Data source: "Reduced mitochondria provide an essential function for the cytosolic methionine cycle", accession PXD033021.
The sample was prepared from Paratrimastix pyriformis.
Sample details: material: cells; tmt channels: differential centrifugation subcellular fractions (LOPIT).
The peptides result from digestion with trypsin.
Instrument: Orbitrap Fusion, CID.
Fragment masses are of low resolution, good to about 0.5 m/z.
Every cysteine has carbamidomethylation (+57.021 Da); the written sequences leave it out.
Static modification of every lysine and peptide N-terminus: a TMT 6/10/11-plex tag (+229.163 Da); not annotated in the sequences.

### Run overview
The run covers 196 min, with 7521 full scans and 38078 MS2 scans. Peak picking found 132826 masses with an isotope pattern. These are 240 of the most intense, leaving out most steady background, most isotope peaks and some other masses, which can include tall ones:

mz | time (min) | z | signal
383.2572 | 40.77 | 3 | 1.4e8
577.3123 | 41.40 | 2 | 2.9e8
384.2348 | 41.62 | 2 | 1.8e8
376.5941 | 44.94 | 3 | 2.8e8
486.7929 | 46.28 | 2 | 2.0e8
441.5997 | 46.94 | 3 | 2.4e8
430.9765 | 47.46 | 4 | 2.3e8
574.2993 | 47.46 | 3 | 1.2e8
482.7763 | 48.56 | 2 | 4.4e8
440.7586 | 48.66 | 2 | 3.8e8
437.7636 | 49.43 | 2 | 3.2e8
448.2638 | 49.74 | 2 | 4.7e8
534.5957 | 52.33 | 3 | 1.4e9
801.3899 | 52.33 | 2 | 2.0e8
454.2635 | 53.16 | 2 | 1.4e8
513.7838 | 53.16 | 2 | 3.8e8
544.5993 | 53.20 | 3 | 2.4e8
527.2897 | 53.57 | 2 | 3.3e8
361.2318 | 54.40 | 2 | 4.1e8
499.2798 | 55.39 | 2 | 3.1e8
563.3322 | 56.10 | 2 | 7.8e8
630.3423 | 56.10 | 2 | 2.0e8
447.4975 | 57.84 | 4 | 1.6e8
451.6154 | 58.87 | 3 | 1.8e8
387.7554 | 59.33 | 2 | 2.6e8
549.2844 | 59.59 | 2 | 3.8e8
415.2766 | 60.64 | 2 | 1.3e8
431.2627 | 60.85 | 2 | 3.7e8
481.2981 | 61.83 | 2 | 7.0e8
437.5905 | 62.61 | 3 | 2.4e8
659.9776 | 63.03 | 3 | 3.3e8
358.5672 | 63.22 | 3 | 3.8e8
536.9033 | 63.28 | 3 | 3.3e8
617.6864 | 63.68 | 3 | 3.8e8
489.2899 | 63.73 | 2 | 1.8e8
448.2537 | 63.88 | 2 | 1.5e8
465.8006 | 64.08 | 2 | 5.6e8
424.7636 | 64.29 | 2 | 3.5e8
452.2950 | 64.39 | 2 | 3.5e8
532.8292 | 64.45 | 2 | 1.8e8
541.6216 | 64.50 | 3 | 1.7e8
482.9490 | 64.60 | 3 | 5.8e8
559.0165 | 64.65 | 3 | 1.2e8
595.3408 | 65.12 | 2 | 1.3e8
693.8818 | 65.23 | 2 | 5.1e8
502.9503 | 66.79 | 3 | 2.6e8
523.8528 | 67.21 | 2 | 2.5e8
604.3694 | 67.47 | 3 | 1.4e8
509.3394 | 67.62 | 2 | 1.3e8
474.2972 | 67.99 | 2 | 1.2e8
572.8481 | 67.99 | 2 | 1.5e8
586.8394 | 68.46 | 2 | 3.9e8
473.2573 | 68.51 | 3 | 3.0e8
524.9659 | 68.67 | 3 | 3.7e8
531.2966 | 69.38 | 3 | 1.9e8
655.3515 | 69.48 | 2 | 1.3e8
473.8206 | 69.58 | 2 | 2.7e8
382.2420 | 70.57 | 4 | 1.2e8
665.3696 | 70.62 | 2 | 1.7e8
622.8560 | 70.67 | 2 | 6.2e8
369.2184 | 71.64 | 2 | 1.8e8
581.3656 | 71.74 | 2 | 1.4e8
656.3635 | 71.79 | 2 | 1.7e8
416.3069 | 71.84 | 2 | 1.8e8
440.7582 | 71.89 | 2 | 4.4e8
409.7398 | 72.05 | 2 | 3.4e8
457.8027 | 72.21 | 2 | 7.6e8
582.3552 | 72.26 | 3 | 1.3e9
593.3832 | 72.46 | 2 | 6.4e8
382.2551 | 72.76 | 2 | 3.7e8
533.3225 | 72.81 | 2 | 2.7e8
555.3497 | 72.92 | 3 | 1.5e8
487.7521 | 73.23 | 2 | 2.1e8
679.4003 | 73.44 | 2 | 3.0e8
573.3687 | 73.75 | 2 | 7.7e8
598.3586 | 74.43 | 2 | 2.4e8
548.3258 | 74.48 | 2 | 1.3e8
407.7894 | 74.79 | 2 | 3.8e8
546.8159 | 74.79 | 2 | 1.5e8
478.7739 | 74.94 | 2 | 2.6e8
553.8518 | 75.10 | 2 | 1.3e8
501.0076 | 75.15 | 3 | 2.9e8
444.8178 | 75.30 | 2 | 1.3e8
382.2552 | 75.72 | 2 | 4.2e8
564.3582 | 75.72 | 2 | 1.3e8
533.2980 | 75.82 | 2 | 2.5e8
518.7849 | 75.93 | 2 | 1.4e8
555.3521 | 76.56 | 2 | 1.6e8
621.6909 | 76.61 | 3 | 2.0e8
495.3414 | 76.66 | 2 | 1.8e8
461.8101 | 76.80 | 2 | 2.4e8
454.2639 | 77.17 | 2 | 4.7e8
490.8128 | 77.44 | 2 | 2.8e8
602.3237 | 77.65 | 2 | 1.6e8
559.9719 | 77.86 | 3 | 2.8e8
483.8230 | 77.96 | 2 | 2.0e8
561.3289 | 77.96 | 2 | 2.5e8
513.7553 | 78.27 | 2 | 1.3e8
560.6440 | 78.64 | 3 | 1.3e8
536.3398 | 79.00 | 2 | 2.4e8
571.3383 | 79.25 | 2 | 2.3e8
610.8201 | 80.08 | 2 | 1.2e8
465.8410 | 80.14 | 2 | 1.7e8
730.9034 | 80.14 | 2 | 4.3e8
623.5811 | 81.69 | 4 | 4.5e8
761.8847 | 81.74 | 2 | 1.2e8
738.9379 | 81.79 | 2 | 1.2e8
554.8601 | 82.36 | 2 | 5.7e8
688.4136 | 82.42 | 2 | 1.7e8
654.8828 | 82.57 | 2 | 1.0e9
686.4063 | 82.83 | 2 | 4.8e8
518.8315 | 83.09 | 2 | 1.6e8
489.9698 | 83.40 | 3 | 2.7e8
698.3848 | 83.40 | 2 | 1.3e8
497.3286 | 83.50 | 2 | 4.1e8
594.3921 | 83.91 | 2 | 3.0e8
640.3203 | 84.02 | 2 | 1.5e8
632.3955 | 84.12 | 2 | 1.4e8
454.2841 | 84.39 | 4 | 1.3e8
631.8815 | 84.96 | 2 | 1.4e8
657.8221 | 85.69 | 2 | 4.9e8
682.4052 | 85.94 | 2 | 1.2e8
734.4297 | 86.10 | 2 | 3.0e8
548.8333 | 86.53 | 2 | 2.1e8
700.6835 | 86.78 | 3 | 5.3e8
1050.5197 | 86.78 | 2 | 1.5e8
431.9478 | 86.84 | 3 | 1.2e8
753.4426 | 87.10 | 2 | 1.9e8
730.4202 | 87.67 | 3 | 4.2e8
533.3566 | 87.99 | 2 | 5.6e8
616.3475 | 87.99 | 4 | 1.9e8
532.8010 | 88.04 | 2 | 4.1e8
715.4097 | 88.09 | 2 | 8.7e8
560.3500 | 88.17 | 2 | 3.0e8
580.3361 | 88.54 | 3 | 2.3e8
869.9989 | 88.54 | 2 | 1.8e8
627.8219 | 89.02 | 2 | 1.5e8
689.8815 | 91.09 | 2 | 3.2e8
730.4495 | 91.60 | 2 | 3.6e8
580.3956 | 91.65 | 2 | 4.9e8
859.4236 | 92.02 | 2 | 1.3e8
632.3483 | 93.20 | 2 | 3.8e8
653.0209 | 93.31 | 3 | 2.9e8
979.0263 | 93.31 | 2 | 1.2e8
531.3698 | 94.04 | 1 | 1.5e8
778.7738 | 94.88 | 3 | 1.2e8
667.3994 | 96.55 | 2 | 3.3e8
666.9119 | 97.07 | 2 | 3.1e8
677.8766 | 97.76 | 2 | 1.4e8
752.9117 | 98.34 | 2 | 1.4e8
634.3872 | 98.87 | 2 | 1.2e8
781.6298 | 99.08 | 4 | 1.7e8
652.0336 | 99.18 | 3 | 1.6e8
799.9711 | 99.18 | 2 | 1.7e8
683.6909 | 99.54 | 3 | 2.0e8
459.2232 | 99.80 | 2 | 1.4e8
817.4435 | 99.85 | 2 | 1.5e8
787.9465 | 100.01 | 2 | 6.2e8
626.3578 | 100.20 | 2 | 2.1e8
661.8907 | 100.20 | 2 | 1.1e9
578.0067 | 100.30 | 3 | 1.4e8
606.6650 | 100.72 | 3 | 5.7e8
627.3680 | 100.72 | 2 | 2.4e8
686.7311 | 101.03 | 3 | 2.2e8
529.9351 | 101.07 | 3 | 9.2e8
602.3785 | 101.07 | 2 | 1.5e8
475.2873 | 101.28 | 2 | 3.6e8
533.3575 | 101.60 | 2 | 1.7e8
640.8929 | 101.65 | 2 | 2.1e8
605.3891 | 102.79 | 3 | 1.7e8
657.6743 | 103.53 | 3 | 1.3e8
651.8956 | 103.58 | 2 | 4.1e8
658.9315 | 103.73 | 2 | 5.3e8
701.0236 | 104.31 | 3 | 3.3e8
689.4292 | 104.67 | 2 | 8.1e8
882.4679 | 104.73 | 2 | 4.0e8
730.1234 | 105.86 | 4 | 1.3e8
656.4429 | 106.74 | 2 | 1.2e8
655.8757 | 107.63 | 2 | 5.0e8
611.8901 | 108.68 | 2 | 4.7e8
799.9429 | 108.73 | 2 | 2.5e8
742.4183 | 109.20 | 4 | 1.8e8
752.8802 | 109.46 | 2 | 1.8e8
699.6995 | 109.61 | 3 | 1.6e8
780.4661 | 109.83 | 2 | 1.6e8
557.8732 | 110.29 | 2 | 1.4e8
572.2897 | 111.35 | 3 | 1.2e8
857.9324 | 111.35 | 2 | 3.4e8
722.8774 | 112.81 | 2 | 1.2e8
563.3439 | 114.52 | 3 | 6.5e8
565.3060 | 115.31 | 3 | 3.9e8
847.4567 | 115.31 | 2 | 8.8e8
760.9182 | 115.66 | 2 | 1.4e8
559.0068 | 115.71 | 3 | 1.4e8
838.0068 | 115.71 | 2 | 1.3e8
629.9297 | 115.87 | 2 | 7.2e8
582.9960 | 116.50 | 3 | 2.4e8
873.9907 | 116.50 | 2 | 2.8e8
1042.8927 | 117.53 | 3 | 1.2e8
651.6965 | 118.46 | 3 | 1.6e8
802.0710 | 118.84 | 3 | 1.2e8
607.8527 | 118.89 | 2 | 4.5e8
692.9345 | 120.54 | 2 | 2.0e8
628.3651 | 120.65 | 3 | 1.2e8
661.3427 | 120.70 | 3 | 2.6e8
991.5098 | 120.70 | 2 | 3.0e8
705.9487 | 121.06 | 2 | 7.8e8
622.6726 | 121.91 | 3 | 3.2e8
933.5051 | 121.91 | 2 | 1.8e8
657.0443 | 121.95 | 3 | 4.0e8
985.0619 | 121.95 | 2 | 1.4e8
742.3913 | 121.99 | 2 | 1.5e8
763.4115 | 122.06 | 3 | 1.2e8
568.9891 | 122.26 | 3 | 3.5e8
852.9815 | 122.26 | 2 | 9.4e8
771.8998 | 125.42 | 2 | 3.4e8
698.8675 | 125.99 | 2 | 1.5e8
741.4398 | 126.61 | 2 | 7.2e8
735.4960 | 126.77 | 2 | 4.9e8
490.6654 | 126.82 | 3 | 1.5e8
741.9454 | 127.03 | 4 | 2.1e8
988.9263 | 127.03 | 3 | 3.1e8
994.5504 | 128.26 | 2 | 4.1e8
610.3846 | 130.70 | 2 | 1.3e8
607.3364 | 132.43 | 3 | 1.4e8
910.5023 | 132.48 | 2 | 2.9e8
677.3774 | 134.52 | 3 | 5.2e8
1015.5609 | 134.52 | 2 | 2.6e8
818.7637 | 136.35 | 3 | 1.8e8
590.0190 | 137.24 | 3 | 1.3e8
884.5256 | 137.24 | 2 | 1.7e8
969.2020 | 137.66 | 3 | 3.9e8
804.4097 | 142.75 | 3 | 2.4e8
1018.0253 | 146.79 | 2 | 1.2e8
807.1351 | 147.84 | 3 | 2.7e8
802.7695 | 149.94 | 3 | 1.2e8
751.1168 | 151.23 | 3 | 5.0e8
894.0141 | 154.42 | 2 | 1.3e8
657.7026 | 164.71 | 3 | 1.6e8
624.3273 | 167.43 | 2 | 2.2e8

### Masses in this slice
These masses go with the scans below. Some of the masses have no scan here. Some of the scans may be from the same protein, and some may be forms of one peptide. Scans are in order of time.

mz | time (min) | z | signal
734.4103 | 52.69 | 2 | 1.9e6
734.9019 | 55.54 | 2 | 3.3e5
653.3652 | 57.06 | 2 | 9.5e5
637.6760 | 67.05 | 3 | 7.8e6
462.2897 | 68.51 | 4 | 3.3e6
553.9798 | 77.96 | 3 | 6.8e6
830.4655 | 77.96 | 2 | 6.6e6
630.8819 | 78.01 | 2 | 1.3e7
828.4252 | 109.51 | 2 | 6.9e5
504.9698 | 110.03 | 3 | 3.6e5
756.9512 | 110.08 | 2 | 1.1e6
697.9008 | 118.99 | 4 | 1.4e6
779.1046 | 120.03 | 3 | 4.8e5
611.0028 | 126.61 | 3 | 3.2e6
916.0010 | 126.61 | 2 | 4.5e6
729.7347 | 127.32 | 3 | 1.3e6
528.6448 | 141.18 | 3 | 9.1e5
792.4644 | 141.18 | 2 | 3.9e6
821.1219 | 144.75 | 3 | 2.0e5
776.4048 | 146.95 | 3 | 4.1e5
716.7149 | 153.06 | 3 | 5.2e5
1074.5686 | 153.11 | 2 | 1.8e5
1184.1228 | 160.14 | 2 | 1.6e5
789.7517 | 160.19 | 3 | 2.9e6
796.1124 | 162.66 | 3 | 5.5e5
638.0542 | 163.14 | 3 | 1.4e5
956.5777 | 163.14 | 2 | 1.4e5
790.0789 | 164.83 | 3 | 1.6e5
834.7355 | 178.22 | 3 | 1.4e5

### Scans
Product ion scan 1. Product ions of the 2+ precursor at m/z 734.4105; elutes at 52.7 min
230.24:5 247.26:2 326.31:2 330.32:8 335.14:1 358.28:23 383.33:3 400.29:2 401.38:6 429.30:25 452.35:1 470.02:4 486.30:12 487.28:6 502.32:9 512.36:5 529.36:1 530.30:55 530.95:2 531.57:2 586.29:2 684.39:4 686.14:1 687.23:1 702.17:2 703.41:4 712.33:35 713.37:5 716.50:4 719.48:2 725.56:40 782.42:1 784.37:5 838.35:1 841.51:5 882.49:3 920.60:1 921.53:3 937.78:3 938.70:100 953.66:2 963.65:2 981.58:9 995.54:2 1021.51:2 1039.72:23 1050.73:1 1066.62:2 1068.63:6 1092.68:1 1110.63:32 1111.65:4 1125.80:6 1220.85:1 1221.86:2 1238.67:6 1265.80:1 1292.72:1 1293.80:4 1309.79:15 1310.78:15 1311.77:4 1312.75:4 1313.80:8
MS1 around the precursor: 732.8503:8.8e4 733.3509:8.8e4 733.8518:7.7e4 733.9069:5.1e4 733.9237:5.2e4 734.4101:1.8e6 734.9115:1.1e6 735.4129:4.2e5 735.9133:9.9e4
Fragment ions:
y_4	400.29
y_5 +S	487.28
y_8 +PTV	784.37
y_9 +G	841.51
y_10 +P	938.70
y_10^2	470.02
y_11 +T	1039.72
y_12 +A	1110.63
b_1 +Q	358.28
b_2 +A	429.30
b_3 +T	530.30
b_5 +PG	684.39
b_7 +PT	882.49
b_8 +V	981.58
b_9 +S	1068.63
b_10 +G	1125.80
b_12 +PA	1293.80
y_3-NH3	326.31
y_4-NH3	383.33
y_10-NH3	921.53
b_3-H2O	512.36
a_1	330.32
a_2	401.38
a_3	502.32
p-H2O^2	725.56
y_12 M+1	1111.65
Peptide call: QATPGPTVSGPAR (99%)
Source protein: Nuclear pore complex protein Nup53 (PAPYR_3966, A0ABQ8UN55)

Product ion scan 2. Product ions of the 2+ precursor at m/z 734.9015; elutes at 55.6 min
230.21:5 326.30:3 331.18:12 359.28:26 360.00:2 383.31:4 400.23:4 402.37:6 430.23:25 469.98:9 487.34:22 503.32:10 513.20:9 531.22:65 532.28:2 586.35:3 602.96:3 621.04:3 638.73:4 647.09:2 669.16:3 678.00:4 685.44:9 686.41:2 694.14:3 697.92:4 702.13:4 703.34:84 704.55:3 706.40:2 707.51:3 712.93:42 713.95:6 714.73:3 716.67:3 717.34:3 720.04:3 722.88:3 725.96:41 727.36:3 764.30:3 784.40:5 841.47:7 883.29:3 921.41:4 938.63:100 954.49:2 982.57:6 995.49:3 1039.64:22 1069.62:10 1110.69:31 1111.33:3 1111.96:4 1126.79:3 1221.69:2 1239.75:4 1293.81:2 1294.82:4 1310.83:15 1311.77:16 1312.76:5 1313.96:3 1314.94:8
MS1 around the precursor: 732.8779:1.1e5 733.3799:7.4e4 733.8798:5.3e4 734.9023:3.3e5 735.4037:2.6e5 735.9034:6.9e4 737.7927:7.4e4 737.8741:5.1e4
Compared with scan 1, this peptide measures about 0.98 Da heavier. Shared peaks include that scan's y_4, y_5, y_8, y_9, y_10, y_10^2, y_11 and y_12.
Fragment ions:
y_4	400.23
y_5 +S	487.34
y_6 +V	586.35
y_8 +PT	784.40
y_9 +G	841.47
y_10 +P	938.63
y_10^2	469.98
y_11 +T	1039.64
y_12 +A	1110.69
b_1 +Q[+0.9840]	359.28
b_2 +A	430.23
b_3 +T	531.22
b_5 +PG	685.44
b_8 +PTV	982.57
b_9 +S	1069.62
b_10 +G	1126.79
b_12 +PA	1294.82
y_3-NH3	326.30
y_4-NH3	383.31
b_3-H2O	513.20
a_1	331.18
a_2	402.37
a_3	503.32
p-H2O^2	725.96
b_3 M+1	532.28
b_5 M+1	686.41
Peptide call: Q[+0.9840]ATPGPTVSGPAR (99%)
Source protein: Nuclear pore complex protein Nup53 (PAPYR_3966, A0ABQ8UN55)

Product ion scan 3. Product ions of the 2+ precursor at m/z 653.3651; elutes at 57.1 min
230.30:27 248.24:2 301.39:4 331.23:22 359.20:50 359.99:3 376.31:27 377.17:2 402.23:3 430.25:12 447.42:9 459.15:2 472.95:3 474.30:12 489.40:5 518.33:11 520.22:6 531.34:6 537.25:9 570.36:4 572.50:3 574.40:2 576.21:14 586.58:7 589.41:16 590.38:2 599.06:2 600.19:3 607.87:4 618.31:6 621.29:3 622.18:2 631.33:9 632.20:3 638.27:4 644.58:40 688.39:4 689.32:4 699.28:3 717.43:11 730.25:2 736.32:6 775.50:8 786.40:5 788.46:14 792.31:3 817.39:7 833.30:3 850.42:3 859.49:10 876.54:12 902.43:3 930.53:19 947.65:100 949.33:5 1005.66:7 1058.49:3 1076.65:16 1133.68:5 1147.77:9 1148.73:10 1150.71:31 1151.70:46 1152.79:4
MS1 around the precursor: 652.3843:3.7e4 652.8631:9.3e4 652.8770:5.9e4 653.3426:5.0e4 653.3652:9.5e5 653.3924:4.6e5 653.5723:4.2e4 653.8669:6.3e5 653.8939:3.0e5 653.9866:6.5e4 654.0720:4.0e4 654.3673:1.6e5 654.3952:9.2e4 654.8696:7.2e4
Fragment ions:
y_1 +K	376.31
y_2 +I	489.40
y_5 +NCS	850.42
y_6 +P	947.65
y_6^2	474.30
b_1 +E	359.20
b_3 +PN	570.36
b_4 +C	730.25
b_5 +S	817.39
b_6 +I	930.53
a_1	331.23
p-H2O^2	644.58
y_1 M+1	377.17
Peptide call: EPNCSIK (95%)
Source protein: Ribosome assembly protein Noc2 (PAPYR_4195, A0ABQ8UNC4)

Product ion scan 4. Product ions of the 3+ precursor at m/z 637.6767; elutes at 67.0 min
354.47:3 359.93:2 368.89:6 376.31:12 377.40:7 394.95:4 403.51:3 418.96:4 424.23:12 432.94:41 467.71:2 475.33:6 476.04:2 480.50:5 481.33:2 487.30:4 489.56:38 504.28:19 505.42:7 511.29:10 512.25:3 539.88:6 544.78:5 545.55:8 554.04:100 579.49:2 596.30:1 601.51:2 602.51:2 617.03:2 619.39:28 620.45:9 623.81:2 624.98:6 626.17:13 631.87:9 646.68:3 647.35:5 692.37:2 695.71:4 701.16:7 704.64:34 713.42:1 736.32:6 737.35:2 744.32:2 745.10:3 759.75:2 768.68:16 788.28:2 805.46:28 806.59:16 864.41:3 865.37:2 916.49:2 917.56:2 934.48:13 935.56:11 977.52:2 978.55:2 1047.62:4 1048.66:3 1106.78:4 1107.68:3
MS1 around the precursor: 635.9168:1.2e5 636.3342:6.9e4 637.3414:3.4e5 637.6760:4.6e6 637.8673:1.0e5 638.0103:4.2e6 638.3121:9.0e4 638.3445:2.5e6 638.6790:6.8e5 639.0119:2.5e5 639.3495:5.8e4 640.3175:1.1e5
Fragment ions:
y_1 +K	376.31
y_2 +Q	504.28
y_3 +D	619.39
y_4 +W	805.46
y_5 +E	934.48
y_6 +L	1047.62
b_2 +GH	424.23
b_3 +S	511.29
b_5 +PQ	736.32
b_6 +Q	864.41
b_6^2	432.94
b_7 +L	977.52
b_7^2	489.56
b_8^2 +E	554.04
b_10^2 +WD	704.64
b_11^2 +Q	768.68
y_2-NH3	487.30
p-H2O^3	631.87
y_2 M+1	505.42
b_3 M+1	512.25
y_3 M+1	620.45
b_5 M+1	737.35
y_4 M+1	806.59
b_7 M+1	978.55
y_6 M+1	1048.66
Peptide call: GHSPQQLEWDQK (99%)
Source protein: N-acylglucosamine 2-epimerase (PAPYR_3440, A0ABQ8UMJ9)

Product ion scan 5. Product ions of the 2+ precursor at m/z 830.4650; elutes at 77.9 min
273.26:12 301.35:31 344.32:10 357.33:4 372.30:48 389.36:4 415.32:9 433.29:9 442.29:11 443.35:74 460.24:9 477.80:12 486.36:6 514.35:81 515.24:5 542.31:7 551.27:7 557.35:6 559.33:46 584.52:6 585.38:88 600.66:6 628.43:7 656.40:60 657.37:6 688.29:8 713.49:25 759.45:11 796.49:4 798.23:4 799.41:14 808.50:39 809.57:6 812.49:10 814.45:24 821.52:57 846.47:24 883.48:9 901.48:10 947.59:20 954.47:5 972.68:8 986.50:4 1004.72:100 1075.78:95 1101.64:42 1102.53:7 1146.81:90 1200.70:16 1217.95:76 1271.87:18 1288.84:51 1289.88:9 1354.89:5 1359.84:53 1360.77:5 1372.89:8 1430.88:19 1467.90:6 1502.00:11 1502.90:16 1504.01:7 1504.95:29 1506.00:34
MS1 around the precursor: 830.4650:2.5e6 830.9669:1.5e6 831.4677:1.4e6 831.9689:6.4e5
Fragment ions:
y_3 +TLR	389.36
y_4 +A	460.24
y_5 +V	559.33
y_6 +E	688.29
y_7 +A	759.45
y_8 +S	846.47
y_9 +T	947.59
y_10 +G	1004.72
y_11 +A	1075.78
y_12 +A	1146.81
y_13 +A	1217.95
y_14 +A	1288.84
y_15 +A	1359.84
b_1 +A	301.35
b_2 +A	372.30
b_3 +A	443.35
b_4 +A	514.35
b_5 +A	585.38
b_6 +A	656.40
b_7 +G	713.49
b_8 +T	814.45
b_9 +S	901.48
b_10 +A	972.68
b_11 +E	1101.64
b_12 +V	1200.70
b_13 +A	1271.87
b_14 +T	1372.89
y_4-H2O	442.29
y_5-NH3	542.31
y_10-H2O	986.50
b_8-H2O	796.49
b_9-H2O	883.48
b_10-H2O	954.47
b_14-H2O	1354.89
b_15-H2O	1467.90
a_1	273.26
a_2	344.32
a_3	415.32
a_4	486.36
a_5	557.35
a_6	628.43
p-H2O^2	821.52
b_4 M+1	515.24
b_6 M+1	657.37
b_11 M+1	1102.53
y_14 M+1	1289.88
y_15 M+1	1360.77
Peptide call: AAAAAAGTSAEVATLR (99%)
Source protein: Ribosome assembly protein Noc2 (PAPYR_4195, A0ABQ8UNC4)

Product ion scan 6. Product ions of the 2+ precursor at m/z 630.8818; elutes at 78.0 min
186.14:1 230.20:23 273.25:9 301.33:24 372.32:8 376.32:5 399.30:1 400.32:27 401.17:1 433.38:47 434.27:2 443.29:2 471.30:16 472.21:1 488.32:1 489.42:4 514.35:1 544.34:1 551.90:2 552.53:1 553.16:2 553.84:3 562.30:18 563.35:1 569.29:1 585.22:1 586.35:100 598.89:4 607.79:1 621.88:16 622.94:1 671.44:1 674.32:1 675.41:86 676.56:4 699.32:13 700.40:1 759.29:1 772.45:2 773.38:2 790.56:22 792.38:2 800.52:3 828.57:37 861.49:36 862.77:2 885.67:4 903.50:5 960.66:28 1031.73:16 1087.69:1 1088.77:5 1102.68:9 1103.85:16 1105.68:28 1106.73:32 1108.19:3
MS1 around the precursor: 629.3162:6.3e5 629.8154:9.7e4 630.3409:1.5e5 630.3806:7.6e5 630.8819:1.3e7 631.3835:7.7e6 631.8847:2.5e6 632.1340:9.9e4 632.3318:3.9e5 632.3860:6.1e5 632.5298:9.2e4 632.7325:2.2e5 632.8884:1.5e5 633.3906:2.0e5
Fragment ions:
y_1 +K	376.32
y_2 +G	433.38
y_3 +E	562.30
y_4 +L	675.41
y_5 +D	790.56
y_6 +A	861.49
y_7 +V	960.66
b_1 +A	301.33
b_2 +V	400.32
b_3 +A	471.30
b_4 +D	586.35
b_5 +L	699.32
b_6 +E	828.57
b_7 +G	885.67
a_1	273.25
a_2	372.32
a_6	800.52
p-H2O^2	621.88
b_2 M+1	401.17
y_2 M+1	434.27
b_3 M+1	472.21
y_3 M+1	563.35
y_4 M+1	676.56
b_5 M+1	700.40
Peptide call: AVADLEGK (99%)
Source protein: Ribosome assembly protein Noc2 (PAPYR_4195, A0ABQ8UNC4)

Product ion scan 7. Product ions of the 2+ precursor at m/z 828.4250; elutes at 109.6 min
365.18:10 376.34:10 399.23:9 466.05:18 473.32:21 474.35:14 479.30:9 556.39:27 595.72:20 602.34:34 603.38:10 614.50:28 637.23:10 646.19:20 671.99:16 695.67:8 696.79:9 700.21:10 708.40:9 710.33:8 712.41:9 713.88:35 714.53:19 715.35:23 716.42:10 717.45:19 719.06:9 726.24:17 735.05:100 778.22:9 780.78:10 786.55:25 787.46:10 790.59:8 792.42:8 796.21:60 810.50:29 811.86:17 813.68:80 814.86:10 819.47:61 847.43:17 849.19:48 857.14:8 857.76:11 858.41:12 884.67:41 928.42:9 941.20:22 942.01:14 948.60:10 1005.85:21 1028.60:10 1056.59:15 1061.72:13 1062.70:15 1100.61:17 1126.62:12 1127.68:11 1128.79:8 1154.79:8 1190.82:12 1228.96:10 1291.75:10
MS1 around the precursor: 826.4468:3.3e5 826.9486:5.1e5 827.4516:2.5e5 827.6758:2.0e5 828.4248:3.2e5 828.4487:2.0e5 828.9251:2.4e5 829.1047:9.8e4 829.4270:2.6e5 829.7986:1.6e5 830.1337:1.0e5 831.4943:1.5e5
Fragment ions:
y_2 +CW	365.18
y_3 +T	466.05
y_5 +LE	708.40
y_9	1100.61
b_3 +LVN	556.39
b_5 +PG	710.33
b_6 +H	847.43
b_7 +T	948.60
b_8 +L	1061.72
b_9 +E	1190.82
b_10 +T	1291.75
y_7-H2O	928.42
p-H2O^2	819.47
Peptide call: LVNPGHTLETCW (99%)
Source protein: N-acylglucosamine 2-epimerase (PAPYR_3440, A0ABQ8UMJ9)

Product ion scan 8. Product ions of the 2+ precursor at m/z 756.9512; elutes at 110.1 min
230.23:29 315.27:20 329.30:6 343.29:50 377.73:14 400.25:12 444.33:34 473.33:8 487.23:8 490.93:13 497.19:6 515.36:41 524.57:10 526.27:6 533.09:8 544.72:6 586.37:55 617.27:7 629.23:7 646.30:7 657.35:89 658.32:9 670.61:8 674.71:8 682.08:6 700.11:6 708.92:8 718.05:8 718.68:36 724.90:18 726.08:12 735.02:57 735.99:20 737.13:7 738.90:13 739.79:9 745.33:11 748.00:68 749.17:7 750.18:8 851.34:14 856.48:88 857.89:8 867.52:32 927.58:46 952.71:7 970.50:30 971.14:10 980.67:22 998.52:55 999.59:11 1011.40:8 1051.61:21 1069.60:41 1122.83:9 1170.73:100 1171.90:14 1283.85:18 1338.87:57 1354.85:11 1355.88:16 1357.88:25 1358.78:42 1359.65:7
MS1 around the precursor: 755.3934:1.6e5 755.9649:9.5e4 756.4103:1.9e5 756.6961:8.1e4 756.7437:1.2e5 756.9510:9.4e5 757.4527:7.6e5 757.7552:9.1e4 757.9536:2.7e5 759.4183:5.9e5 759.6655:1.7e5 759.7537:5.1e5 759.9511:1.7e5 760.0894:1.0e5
Fragment ions:
y_6	646.30
y_8 +PL	856.48
y_9 +A	927.58
y_10 +A	998.52
y_11 +A	1069.60
y_12 +T	1170.73
b_1 +L	343.29
b_2 +T	444.33
b_3 +A	515.36
b_4 +A	586.37
b_5 +A	657.35
b_7 +PL	867.52
b_8 +I	980.67
b_10 +AA	1122.83
b_12 +TD	1338.87
y_6-NH3	629.23
y_10-H2O^2	490.93
y_11-H2O^2	526.27
b_3-H2O	497.19
a_1	315.27
a_3	487.23
a_8	952.71
b_9 or y_11-H2O	1051.61
p-H2O^2	748.00
b_5 M+1	658.32
y_10 M+1	999.59
y_12 M+1	1171.90
Peptide call: LTAAAPLIAATDR (99%)
Source protein: Ribosome assembly protein Noc2 (PAPYR_4195, A0ABQ8UNC4)

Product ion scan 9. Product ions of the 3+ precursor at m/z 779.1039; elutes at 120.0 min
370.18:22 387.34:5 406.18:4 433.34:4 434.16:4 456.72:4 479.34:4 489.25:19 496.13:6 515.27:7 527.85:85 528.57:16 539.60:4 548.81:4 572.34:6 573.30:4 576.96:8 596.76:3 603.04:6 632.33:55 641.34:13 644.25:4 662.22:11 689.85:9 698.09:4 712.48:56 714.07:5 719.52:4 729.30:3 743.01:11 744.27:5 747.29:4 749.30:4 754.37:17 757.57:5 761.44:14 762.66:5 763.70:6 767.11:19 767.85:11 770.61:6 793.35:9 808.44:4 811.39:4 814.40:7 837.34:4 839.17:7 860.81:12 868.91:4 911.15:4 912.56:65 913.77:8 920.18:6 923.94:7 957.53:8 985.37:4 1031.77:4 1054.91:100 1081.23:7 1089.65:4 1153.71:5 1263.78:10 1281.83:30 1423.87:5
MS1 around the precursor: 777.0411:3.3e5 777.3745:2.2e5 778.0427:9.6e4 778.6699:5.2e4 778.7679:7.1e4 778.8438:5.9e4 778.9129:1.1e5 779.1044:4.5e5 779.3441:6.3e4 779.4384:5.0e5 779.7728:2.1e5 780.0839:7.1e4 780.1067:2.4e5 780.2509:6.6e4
Fragment ions:
y_3 +LVR	387.34
y_4 +Q	515.27
y_5 +F	662.22
y_6 +V	761.44
y_7 +V	860.81
y_8 +P	957.53
y_8^2	479.34
y_9 +P	1054.91
y_9^2	527.85
y_13	1423.87
y_13^2	712.48
y_18^2	923.94
b_3 +STA	489.25
b_6 +PPA	754.37
b_7 +G	811.39
b_8 +T	912.56
b_10^2 +PS	548.81
b_11 +G	1153.71
b_12 +Q	1281.83
b_12^2	641.34
b_13^2 +P	689.85
b_17^2	911.15
b_19^2 +QL	1031.77
b_20^2 +V	1081.23
y_3-NH3	370.18
b_7-H2O	793.35
b_12-H2O^2	632.33
Peptide call: STAPPAGTPSGQPPVVFQLVR (99%)
Source protein: RING-type E3 ubiquitin transferase (PAPYR_3214, A0ABQ8USS1)

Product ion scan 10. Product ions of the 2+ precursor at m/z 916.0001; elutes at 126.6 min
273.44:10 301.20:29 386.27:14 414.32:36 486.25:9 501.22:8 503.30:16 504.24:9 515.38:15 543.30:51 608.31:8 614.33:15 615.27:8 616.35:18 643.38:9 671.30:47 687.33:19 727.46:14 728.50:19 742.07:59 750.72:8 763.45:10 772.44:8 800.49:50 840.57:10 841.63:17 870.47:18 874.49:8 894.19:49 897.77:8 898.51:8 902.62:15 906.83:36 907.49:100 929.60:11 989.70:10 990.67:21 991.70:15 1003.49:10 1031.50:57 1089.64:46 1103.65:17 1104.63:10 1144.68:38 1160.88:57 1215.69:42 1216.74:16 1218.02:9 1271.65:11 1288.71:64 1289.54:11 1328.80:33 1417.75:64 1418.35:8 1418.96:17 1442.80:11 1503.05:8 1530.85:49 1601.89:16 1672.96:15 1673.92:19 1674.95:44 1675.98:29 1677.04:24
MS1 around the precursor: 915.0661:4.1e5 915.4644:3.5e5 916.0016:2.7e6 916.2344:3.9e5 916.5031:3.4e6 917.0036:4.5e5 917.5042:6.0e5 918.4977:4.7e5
Fragment ions:
y_4	503.30
y_5 +L	616.35
y_6 +A	687.33
y_7 +L	800.49
y_8 +E	929.60
y_9 +C	1089.64
y_10 +A	1160.88
y_11 +Q	1288.71
y_12 +E	1417.75
y_13 +I	1530.85
b_1 +A	301.20
b_2 +I	414.32
b_3 +E	543.30
b_4 +Q	671.30
b_6 +AC	902.62
b_7 +E	1031.50
b_8 +L	1144.68
b_9 +A	1215.69
b_10 +L	1328.80
b_11 +N	1442.80
b_12^2 +T	772.44
y_4-NH3	486.25
y_11-NH3	1271.65
a_2	386.27
a_3	515.38
a_4	643.38
a_6	874.49
a_7	1003.49
p-H2O^2	907.49
b_9 M+1	1216.74
y_11 M+1	1289.54
Peptide call: AIEQACELALNTLR (99%)
Source protein: N-acylglucosamine 2-epimerase (PAPYR_3440, A0ABQ8UMJ9)

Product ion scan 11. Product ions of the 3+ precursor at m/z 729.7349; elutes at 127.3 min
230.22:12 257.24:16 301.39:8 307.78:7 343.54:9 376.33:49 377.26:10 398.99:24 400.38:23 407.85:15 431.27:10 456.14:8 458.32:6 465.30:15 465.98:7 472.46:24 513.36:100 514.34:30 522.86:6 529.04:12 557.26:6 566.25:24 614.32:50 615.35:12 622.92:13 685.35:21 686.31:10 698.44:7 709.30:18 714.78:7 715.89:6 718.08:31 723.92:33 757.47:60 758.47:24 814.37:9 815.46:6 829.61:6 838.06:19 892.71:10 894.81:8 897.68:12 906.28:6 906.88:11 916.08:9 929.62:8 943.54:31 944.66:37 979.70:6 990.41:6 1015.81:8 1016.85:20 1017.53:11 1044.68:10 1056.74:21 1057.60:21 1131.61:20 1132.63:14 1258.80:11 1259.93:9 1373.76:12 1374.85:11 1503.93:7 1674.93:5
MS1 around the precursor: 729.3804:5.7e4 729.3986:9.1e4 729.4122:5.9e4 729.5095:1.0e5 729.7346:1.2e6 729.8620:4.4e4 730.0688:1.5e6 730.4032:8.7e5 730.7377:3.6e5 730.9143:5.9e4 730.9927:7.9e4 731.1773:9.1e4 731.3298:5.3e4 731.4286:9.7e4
Fragment ions:
y_1 +K	376.33
y_3 +TH	614.32
y_3^2	307.78
y_4 +A	685.35
y_5 +E	814.37
y_5^2	407.85
y_6 +D	929.62
y_6^2	465.30
y_7 +D	1044.68
y_7^2	522.86
y_8 +S	1131.61
y_8^2	566.25
y_9^2 +L	622.92
y_13^2	894.81
b_1 +A	301.39
b_2 +V	400.38
b_5 +LPF	757.47
b_6 +W	943.54
b_6^2	472.46
b_7 +L	1056.74
b_7^2	529.04
b_9 +SD	1258.80
b_10 +D	1373.76
b_14^2	906.88
y_8-H2O^2	557.26
b_14-H2O^2	897.68
y_2^2 or b_3^2	257.24
y_2 or b_3	513.36
y_12^2 or b_13^2	838.06
p-H2O^3	723.92
y_1 M+1	377.26
y_3 M+1	615.35
y_4 M+1	686.31
b_5 M+1	758.47
y_5 M+1	815.46
y_8 M+1	1132.63
b_9 M+1	1259.93
b_10 M+1	1374.85
Peptide call: AVLPFWLSDDEATHK (99%)
Source protein: Ribosome assembly protein Noc2 (PAPYR_4195, A0ABQ8UNC4)

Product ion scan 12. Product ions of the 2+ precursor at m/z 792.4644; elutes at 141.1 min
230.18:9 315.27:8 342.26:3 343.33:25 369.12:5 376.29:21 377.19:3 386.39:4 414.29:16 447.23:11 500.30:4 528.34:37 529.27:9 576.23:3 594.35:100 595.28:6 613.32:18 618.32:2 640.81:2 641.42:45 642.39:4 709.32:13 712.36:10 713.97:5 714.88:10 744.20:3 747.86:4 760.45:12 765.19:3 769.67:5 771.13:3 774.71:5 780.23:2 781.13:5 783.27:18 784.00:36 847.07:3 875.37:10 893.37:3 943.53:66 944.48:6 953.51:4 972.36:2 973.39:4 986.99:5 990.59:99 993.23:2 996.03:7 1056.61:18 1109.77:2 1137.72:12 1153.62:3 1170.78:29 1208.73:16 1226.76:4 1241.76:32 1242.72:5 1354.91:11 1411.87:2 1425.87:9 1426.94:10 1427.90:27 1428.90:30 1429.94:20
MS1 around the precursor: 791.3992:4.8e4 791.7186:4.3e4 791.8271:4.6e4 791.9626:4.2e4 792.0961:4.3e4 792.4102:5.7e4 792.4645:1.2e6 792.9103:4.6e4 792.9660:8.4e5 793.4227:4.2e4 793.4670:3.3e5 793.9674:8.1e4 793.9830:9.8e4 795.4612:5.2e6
Fragment ions:
y_1 +K	376.29
y_2 +A	447.23
y_3 +F	594.35
y_4 +D	709.32
y_6 +FS	943.53
y_7 +I	1056.61
y_8 +N	1170.78
y_9 +A	1241.76
b_1 +L	343.33
b_2 +A	414.29
b_3 +N	528.34
b_4 +I	641.42
b_6 +FS	875.37
b_7 +D	990.59
b_8 +F	1137.72
b_9 +A	1208.73
y_8-NH3	1153.62
a_1	315.27
a_2	386.39
a_3	500.30
a_4	613.32
a_5	760.45
p-H2O^2	783.27
y_1 M+1	377.19
b_3 M+1	529.27
y_3 M+1	595.28
b_4 M+1	642.39
y_6 M+1	944.48
y_9 M+1	1242.72
Peptide call: LANIFSDFAK (99%)
Source protein: N-acylglucosamine 2-epimerase (PAPYR_3440, A0ABQ8UMJ9)

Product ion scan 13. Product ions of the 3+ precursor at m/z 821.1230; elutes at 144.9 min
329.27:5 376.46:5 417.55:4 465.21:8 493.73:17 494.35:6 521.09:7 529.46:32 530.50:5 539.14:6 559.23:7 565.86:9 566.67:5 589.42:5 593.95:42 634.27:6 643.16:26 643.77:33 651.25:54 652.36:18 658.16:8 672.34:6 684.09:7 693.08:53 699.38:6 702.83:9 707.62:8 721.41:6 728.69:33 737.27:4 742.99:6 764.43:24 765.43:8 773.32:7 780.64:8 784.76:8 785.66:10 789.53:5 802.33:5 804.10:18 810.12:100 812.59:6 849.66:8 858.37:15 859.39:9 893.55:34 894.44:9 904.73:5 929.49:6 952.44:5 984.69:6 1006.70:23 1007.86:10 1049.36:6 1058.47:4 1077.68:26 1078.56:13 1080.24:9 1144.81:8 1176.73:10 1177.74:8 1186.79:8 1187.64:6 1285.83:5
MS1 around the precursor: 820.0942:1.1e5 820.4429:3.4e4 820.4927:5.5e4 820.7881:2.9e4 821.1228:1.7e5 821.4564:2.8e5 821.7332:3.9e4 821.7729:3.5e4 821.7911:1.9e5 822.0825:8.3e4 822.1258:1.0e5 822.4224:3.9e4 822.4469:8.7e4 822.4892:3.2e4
Fragment ions:
y_5	651.25
y_6 +L	764.43
y_7 +E	893.55
y_8 +I	1006.70
y_9 +A	1077.68
y_10 +V	1176.73
y_12^2 +EV	702.83
b_3 +TLD	559.23
b_4 +L	672.34
b_7 +GEA	929.49
b_10 +GAE	1186.79
b_10^2	593.95
b_11 +V	1285.83
b_11^2	643.77
b_12^2 +V	693.08
b_13^2 +A	728.69
b_15^2 +IE	849.66
b_12-H2O^2	684.09
b_9^2 or y_15-H2O^3	529.46
b_6 or y_16-H2O^2	858.37
y_5 M+1	652.36
y_6 M+1	765.43
y_7 M+1	894.44
y_8 M+1	1007.86
y_9 M+1	1078.56
y_10 M+1	1177.74
b_10 M+1	1187.64
Peptide call: TLDLGEAGAEVVAIELPHLER (99%)
Source protein: F-box domain-containing protein (PAPYR_1864, A0ABQ8UUI8)

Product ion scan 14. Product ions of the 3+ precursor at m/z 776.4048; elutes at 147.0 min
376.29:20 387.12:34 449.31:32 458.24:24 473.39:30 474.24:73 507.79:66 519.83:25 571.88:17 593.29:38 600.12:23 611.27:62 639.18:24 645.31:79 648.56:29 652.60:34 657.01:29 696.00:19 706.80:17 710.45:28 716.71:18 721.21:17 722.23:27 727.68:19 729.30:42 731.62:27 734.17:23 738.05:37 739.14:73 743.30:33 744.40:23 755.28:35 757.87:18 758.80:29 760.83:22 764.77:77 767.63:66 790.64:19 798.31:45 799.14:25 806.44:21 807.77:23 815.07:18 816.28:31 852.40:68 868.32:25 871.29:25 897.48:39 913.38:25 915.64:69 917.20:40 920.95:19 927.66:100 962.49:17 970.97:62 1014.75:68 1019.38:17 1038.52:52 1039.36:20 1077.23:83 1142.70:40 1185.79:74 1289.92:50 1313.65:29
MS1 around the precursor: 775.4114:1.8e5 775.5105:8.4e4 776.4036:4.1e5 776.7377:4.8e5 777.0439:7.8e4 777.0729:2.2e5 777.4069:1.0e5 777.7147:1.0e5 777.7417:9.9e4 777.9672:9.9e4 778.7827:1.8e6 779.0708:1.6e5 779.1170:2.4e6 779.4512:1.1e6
Fragment ions:
y_3 +PDR	387.12
y_4 +S	474.24
y_5 +H	611.27
y_7 +IQ	852.40
y_8 +W	1038.52
y_8^2	519.83
y_9 +F	1185.79
y_9^2	593.29
y_10 +Q	1313.65
y_11^2 +V	706.80
y_15^2	920.95
b_5	816.28
b_6 +V	915.64
b_7 +V	1014.75
b_8 +Q	1142.70
b_8^2	571.88
b_9^2 +F	645.31
b_13^2	927.66
b_14^2 +S	970.97
b_15^2 +P	1019.38
b_16^2 +D	1077.23
y_10-H2O^2	648.56
b_6-H2O	897.48
b_4 or b_10-H2O^2	729.30
y_8 M+1	1039.36
Peptide call: QELESVVQFWIQHSPDR (99%)
Source protein: N-acylglucosamine 2-epimerase (PAPYR_3440, A0ABQ8UMJ9)

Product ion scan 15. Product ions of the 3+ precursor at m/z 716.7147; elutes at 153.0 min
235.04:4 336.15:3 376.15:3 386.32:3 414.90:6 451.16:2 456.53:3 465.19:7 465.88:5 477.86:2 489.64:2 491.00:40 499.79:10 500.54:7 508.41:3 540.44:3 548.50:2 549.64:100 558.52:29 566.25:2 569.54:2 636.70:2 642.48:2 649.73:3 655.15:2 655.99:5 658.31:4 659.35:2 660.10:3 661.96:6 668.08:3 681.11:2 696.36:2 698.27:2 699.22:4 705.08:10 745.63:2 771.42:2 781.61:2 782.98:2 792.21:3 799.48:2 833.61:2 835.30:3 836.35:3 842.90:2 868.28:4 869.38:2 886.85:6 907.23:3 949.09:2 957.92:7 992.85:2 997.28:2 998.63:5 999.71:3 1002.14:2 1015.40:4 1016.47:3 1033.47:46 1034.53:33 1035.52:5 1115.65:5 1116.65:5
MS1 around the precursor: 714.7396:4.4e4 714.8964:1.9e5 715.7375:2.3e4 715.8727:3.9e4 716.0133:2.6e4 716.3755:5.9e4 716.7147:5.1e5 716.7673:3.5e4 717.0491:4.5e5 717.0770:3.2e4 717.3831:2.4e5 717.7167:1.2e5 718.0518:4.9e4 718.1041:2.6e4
Fragment ions:
y_2 +SE	235.04
y_3 +T	336.15
y_4 +E	465.19
y_5 +T	566.25
y_8 +PTA	835.30
y_10 +PT	1033.47
b_4	658.31
b_9	1115.65
b_9^2	558.52
y_10-H2O	1015.40
b_8-H2O	998.63
b_8-H2O^2	499.79
b_9-H2O^2	549.64
b_4 M+1	659.35
b_8-H2O M+1	999.71
y_10-H2O M+1	1016.47
y_10 M+1	1034.53
Peptide call: IPAFLGTSVPTPTATETSE (90%)
Source protein: COMM domain-containing protein (PAPYR_5343, A0ABQ8ULJ7)

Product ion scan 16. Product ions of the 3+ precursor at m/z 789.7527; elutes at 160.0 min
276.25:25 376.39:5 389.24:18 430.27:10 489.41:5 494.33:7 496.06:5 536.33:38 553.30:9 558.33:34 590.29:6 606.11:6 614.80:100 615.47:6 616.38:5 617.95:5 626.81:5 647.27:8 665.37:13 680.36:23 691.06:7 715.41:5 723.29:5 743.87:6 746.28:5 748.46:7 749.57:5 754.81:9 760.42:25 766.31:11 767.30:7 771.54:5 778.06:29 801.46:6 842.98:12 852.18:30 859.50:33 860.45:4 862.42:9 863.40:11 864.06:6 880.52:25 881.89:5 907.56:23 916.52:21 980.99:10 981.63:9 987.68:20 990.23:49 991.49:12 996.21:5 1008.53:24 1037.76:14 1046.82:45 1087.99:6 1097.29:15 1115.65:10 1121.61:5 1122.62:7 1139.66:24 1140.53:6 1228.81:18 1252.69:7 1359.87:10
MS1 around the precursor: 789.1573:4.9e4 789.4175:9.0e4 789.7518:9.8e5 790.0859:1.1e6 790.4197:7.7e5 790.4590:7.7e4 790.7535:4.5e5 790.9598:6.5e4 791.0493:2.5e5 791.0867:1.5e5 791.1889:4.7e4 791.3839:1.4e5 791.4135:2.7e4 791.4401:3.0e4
Fragment ions:
y_2 +TR	276.25
y_3 +I	389.24
y_4 +F	536.33
y_5 +E	665.37
y_6 +T	766.31
y_7 +N	880.52
y_8 +Q	1008.53
y_9 +M	1139.66
y_10 +L	1252.69
y_10^2	626.81
y_11^2 +Q	691.06
y_12^2 +Q	754.81
b_2 +QM	489.41
b_3 +T	590.29
b_5 +GL	760.42
b_6 +V	859.50
b_6^2	430.27
b_7 +Q	987.68
b_8 +Q	1115.65
b_8^2	558.33
b_9 +L	1228.81
b_9^2	614.80
b_10 +M	1359.87
b_10^2	680.36
b_12^2 +QN	801.46
b_14^2 +TE	916.52
b_15^2 +F	990.23
b_16^2 +I	1046.82
b_17^2 +T	1097.29
y_6-H2O	748.46
y_7-H2O	862.42
y_7-NH3	863.40
y_8-NH3	991.49
y_9-H2O	1121.61
y_9-NH3	1122.62
y_10-H2O^2	617.95
b_13-H2O^2	842.98
b_14-H2O^2	907.56
b_15-H2O^2	980.99
b_16-H2O^2	1037.76
b_13^2 or y_14-H2O^2	852.18
y_6 M+1	767.30
b_6 M+1	860.45
y_9 M+1	1140.53
Peptide call: QMTGLVQQLMQNTEFITR (99%)
Source protein: Ribosome assembly protein Noc2 (PAPYR_4195, A0ABQ8UNC4)

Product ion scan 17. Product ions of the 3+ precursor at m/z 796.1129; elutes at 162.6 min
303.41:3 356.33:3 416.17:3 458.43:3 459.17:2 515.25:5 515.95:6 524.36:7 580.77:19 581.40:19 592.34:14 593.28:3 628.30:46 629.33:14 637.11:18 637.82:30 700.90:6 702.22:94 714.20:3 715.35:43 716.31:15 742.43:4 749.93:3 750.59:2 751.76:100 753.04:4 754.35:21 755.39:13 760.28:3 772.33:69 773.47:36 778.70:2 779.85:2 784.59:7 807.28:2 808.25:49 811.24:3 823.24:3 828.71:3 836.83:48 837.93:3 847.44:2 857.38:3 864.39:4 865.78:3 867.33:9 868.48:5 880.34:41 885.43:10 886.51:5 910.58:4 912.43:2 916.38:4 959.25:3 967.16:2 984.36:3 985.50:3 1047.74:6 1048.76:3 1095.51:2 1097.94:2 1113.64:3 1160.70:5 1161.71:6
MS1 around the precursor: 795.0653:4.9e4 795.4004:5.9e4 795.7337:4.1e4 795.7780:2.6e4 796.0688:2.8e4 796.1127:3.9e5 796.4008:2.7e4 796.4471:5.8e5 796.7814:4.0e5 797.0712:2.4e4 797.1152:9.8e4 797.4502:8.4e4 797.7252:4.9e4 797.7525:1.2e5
Fragment ions:
y_3 +LQR	416.17
y_5 +PD	628.30
y_6 +S	715.35
y_7 +G	772.33
y_8 +L	885.43
y_10 +EV	1113.64
b_3 +QYA	592.34
b_6 +PAS	847.44
b_9 +SLL	1160.70
b_9^2	580.77
b_10^2 +L	637.82
b_11^2 +E	702.22
b_12^2 +V	751.76
b_13^2 +L	808.25
b_14^2 +G	836.83
b_15^2 +S	880.34
y_7-H2O	754.35
y_10-H2O	1095.51
b_3 M+1	593.28
y_5 M+1	629.33
y_6 M+1	716.31
y_7 M+1	773.47
y_8 M+1	886.51
Peptide call: QYAPASSLLLEVLGSPDLQR (99%)
Source protein: Ribosome assembly protein Noc2 (PAPYR_4195, A0ABQ8UNC4)

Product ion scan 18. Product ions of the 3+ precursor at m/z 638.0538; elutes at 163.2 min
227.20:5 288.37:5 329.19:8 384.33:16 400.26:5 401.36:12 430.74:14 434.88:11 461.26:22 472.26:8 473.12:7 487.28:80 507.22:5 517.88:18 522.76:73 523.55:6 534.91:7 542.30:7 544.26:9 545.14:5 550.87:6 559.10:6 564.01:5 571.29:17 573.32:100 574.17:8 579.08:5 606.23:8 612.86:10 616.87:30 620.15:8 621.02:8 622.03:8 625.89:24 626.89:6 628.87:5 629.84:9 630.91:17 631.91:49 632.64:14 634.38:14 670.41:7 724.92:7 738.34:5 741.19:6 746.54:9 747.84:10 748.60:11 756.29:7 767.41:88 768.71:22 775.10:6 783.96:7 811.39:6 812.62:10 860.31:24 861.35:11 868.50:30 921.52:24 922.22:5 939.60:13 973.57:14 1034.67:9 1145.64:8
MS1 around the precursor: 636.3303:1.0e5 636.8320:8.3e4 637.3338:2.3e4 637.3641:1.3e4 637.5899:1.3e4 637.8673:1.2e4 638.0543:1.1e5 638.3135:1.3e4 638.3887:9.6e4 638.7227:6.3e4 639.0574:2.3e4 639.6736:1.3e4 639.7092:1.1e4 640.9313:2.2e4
Fragment ions:
y_3 +LLR	401.36
y_4 +A	472.26
y_5 +V	571.29
y_6 +V	670.41
y_7 +P	767.41
y_8 +T	868.50
y_8^2	434.88
y_9 +A	939.60
b_3 +SVA	487.28
b_4 +F	634.38
b_6^2 +PE	430.74
b_7 +L	973.57
b_8^2 +A	522.76
b_9 +T	1145.64
b_9^2	573.32
b_10^2 +P	622.03
y_9-H2O	921.52
y_9-H2O^2	461.26
y_10-H2O	1034.67
y_10-H2O^2	517.88
y_12-H2O^2	630.91
b_10-H2O^2	612.86
y_7^2 or y_3-NH3	384.33
b_6 or b_15-H2O^2	860.31
p-H2O^3	631.91
Peptide call: SVAFPELATPVVALLR (99%)
Source protein: Ribosome assembly protein Noc2 (PAPYR_4195, A0ABQ8UNC4)

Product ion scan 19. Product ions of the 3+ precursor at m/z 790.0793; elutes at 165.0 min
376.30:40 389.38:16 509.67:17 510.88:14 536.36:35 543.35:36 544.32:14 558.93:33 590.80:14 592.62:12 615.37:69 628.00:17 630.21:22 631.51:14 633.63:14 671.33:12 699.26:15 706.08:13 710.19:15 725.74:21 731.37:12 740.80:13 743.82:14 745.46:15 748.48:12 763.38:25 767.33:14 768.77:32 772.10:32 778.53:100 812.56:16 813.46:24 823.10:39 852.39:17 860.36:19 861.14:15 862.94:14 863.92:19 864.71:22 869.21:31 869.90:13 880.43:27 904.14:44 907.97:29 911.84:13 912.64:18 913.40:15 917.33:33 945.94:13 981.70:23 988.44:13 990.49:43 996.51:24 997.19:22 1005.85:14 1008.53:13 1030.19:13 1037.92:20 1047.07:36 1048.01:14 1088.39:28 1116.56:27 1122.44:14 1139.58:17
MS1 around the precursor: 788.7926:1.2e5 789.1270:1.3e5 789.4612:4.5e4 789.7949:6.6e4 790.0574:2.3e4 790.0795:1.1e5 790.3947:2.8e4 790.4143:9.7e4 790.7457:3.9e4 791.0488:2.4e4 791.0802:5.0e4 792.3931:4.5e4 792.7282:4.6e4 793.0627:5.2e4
Compared with scan 16, this peptide measures about 0.98 Da heavier. The peaks in common include scan 16's b_15^2, b_16^2, y_3, y_4, y_7, y_8 and y_9.
Fragment ions:
y_3 +ITR	389.38
y_4 +F	536.36
y_7 +NTE	880.43
y_8 +Q	1008.53
y_9 +M	1139.58
y_17^2	1005.85
b_6	860.36
b_7 +Q	988.44
b_8 +Q	1116.56
b_9^2 +L	615.37
b_14^2	917.33
b_15^2 +F	990.49
b_16^2 +I	1047.07
b_4-H2O	630.21
Peptide call: Q[+0.9840]MTGLVQQLMQNTEFITR (80%) / QMTGLVQ[+0.9840]QLMQNTEFITR (10%)
The doubt is over which residue is modified.
Source protein: Ribosome assembly protein Noc2 (PAPYR_4195, A0ABQ8UNC4)

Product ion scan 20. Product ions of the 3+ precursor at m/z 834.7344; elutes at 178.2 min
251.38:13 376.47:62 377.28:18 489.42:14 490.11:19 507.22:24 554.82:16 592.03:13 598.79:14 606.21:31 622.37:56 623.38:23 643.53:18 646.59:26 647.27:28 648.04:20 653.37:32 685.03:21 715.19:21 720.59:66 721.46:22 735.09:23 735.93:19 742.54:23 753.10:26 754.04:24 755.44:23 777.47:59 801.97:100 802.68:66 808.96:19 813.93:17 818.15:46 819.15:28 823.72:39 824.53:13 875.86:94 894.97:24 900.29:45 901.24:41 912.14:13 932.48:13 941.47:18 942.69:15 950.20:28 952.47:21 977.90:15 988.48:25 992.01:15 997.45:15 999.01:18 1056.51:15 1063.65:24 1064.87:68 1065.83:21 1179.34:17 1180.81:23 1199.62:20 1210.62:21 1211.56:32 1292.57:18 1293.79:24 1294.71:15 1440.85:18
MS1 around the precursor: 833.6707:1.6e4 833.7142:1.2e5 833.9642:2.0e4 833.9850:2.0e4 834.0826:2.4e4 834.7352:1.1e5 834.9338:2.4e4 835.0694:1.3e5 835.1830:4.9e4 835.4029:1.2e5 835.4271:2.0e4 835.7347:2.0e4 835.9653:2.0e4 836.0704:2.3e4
Fragment ions:
y_1 +K	376.47
y_2 +M	507.22
y_3 +D	622.37
y_4 +M	753.10
y_5 +F	900.29
y_7 +FY	1210.62
b_6	950.20
b_9 +N[+0.9840]GG	1179.34
b_10 +I	1292.57
b_10^2	646.59
b_11^2 +F	720.59
b_12^2 +Y	801.97
b_13^2 +F	875.86
y_2-NH3	490.11
y_1 M+1	377.28
y_3 M+1	623.38
Peptide call: FGWDSQN[+0.9840]GGIFYFMDMK (90%)
Source protein: N-acylglucosamine 2-epimerase (PAPYR_3440, A0ABQ8UMJ9)

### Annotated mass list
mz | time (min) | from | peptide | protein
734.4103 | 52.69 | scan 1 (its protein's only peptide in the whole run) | QATPGPTVSGPAR | Nuclear pore complex protein Nup53 (A0ABQ8UN55) (rests on one peptide)
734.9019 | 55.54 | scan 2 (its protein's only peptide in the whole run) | Q[+0.9840]ATPGPTVSGPAR | Nuclear pore complex protein Nup53 (A0ABQ8UN55) (rests on one peptide)
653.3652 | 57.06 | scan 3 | EPNCSIK | Ribosome assembly protein Noc2 (A0ABQ8UNC4)
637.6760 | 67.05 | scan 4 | GHSPQQLEWDQK | N-acylglucosamine 2-epimerase (A0ABQ8UMJ9)
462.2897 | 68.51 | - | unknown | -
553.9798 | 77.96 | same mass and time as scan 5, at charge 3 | AAAAAAGTSAEVATLR | Ribosome assembly protein Noc2 (A0ABQ8UNC4)
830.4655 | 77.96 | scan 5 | AAAAAAGTSAEVATLR | Ribosome assembly protein Noc2 (A0ABQ8UNC4)
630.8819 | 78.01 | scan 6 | AVADLEGK | Ribosome assembly protein Noc2 (A0ABQ8UNC4)
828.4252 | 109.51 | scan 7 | LVNPGHTLETCW | N-acylglucosamine 2-epimerase (A0ABQ8UMJ9)
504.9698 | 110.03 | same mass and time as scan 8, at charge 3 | LTAAAPLIAATDR | Ribosome assembly protein Noc2 (A0ABQ8UNC4)
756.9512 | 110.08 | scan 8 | LTAAAPLIAATDR | Ribosome assembly protein Noc2 (A0ABQ8UNC4)
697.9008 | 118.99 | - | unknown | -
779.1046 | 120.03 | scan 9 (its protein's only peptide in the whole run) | STAPPAGTPSGQPPVVFQLVR | RING-type E3 ubiquitin transferase (A0ABQ8USS1) (rests on one peptide)
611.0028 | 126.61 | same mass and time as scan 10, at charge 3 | AIEQACELALNTLR | N-acylglucosamine 2-epimerase (A0ABQ8UMJ9)
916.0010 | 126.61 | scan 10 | AIEQACELALNTLR | N-acylglucosamine 2-epimerase (A0ABQ8UMJ9)
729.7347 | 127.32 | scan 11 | AVLPFWLSDDEATHK | Ribosome assembly protein Noc2 (A0ABQ8UNC4)
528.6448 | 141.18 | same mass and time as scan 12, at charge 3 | LANIFSDFAK | N-acylglucosamine 2-epimerase (A0ABQ8UMJ9)
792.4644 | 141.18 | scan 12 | LANIFSDFAK | N-acylglucosamine 2-epimerase (A0ABQ8UMJ9)
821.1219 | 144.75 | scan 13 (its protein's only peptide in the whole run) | TLDLGEAGAEVVAIELPHLER | F-box domain-containing protein (A0ABQ8UUI8) (rests on one peptide)
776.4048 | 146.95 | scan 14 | QELESVVQFWIQHSPDR | N-acylglucosamine 2-epimerase (A0ABQ8UMJ9)
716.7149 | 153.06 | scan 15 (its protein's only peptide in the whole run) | IPAFLGTSVPTPTATETSE | COMM domain-containing protein (A0ABQ8ULJ7) (rests on one peptide)
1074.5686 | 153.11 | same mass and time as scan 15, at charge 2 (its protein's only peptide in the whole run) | IPAFLGTSVPTPTATETSE | COMM domain-containing protein (A0ABQ8ULJ7) (rests on one peptide)
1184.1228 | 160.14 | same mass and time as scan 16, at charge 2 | QMTGLVQQLMQNTEFITR | Ribosome assembly protein Noc2 (A0ABQ8UNC4)
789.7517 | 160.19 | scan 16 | QMTGLVQQLMQNTEFITR | Ribosome assembly protein Noc2 (A0ABQ8UNC4)
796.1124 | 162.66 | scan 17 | QYAPASSLLLEVLGSPDLQR | Ribosome assembly protein Noc2 (A0ABQ8UNC4)
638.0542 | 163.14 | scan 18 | SVAFPELATPVVALLR | Ribosome assembly protein Noc2 (A0ABQ8UNC4)
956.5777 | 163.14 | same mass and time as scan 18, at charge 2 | SVAFPELATPVVALLR | Ribosome assembly protein Noc2 (A0ABQ8UNC4)
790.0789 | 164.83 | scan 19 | Q[+0.9840]MTGLVQQLMQNTEFITR (site uncertain) | Ribosome assembly protein Noc2 (A0ABQ8UNC4)
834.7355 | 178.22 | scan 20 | FGWDSQN[+0.9840]GGIFYFMDMK | N-acylglucosamine 2-epimerase (A0ABQ8UMJ9)

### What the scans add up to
- Scans 3, 5, 6, 8, 11, 16, 17, 18 and 19: 8 peptides of Ribosome assembly protein Noc2 (PAPYR_4195, A0ABQ8UNC4). These scans cover residues 63-69, 151-166, 207-219, 245-259, 465-484, 534-549, 563-580 and 594-601 of its 1037 residues.
- Scans 4, 7, 10, 12, 14 and 20: 6 peptides of N-acylglucosamine 2-epimerase (PAPYR_3440, A0ABQ8UMJ9). These scans cover residues 28-44, 265-276, 297-339 and 419-428 of its 430 residues.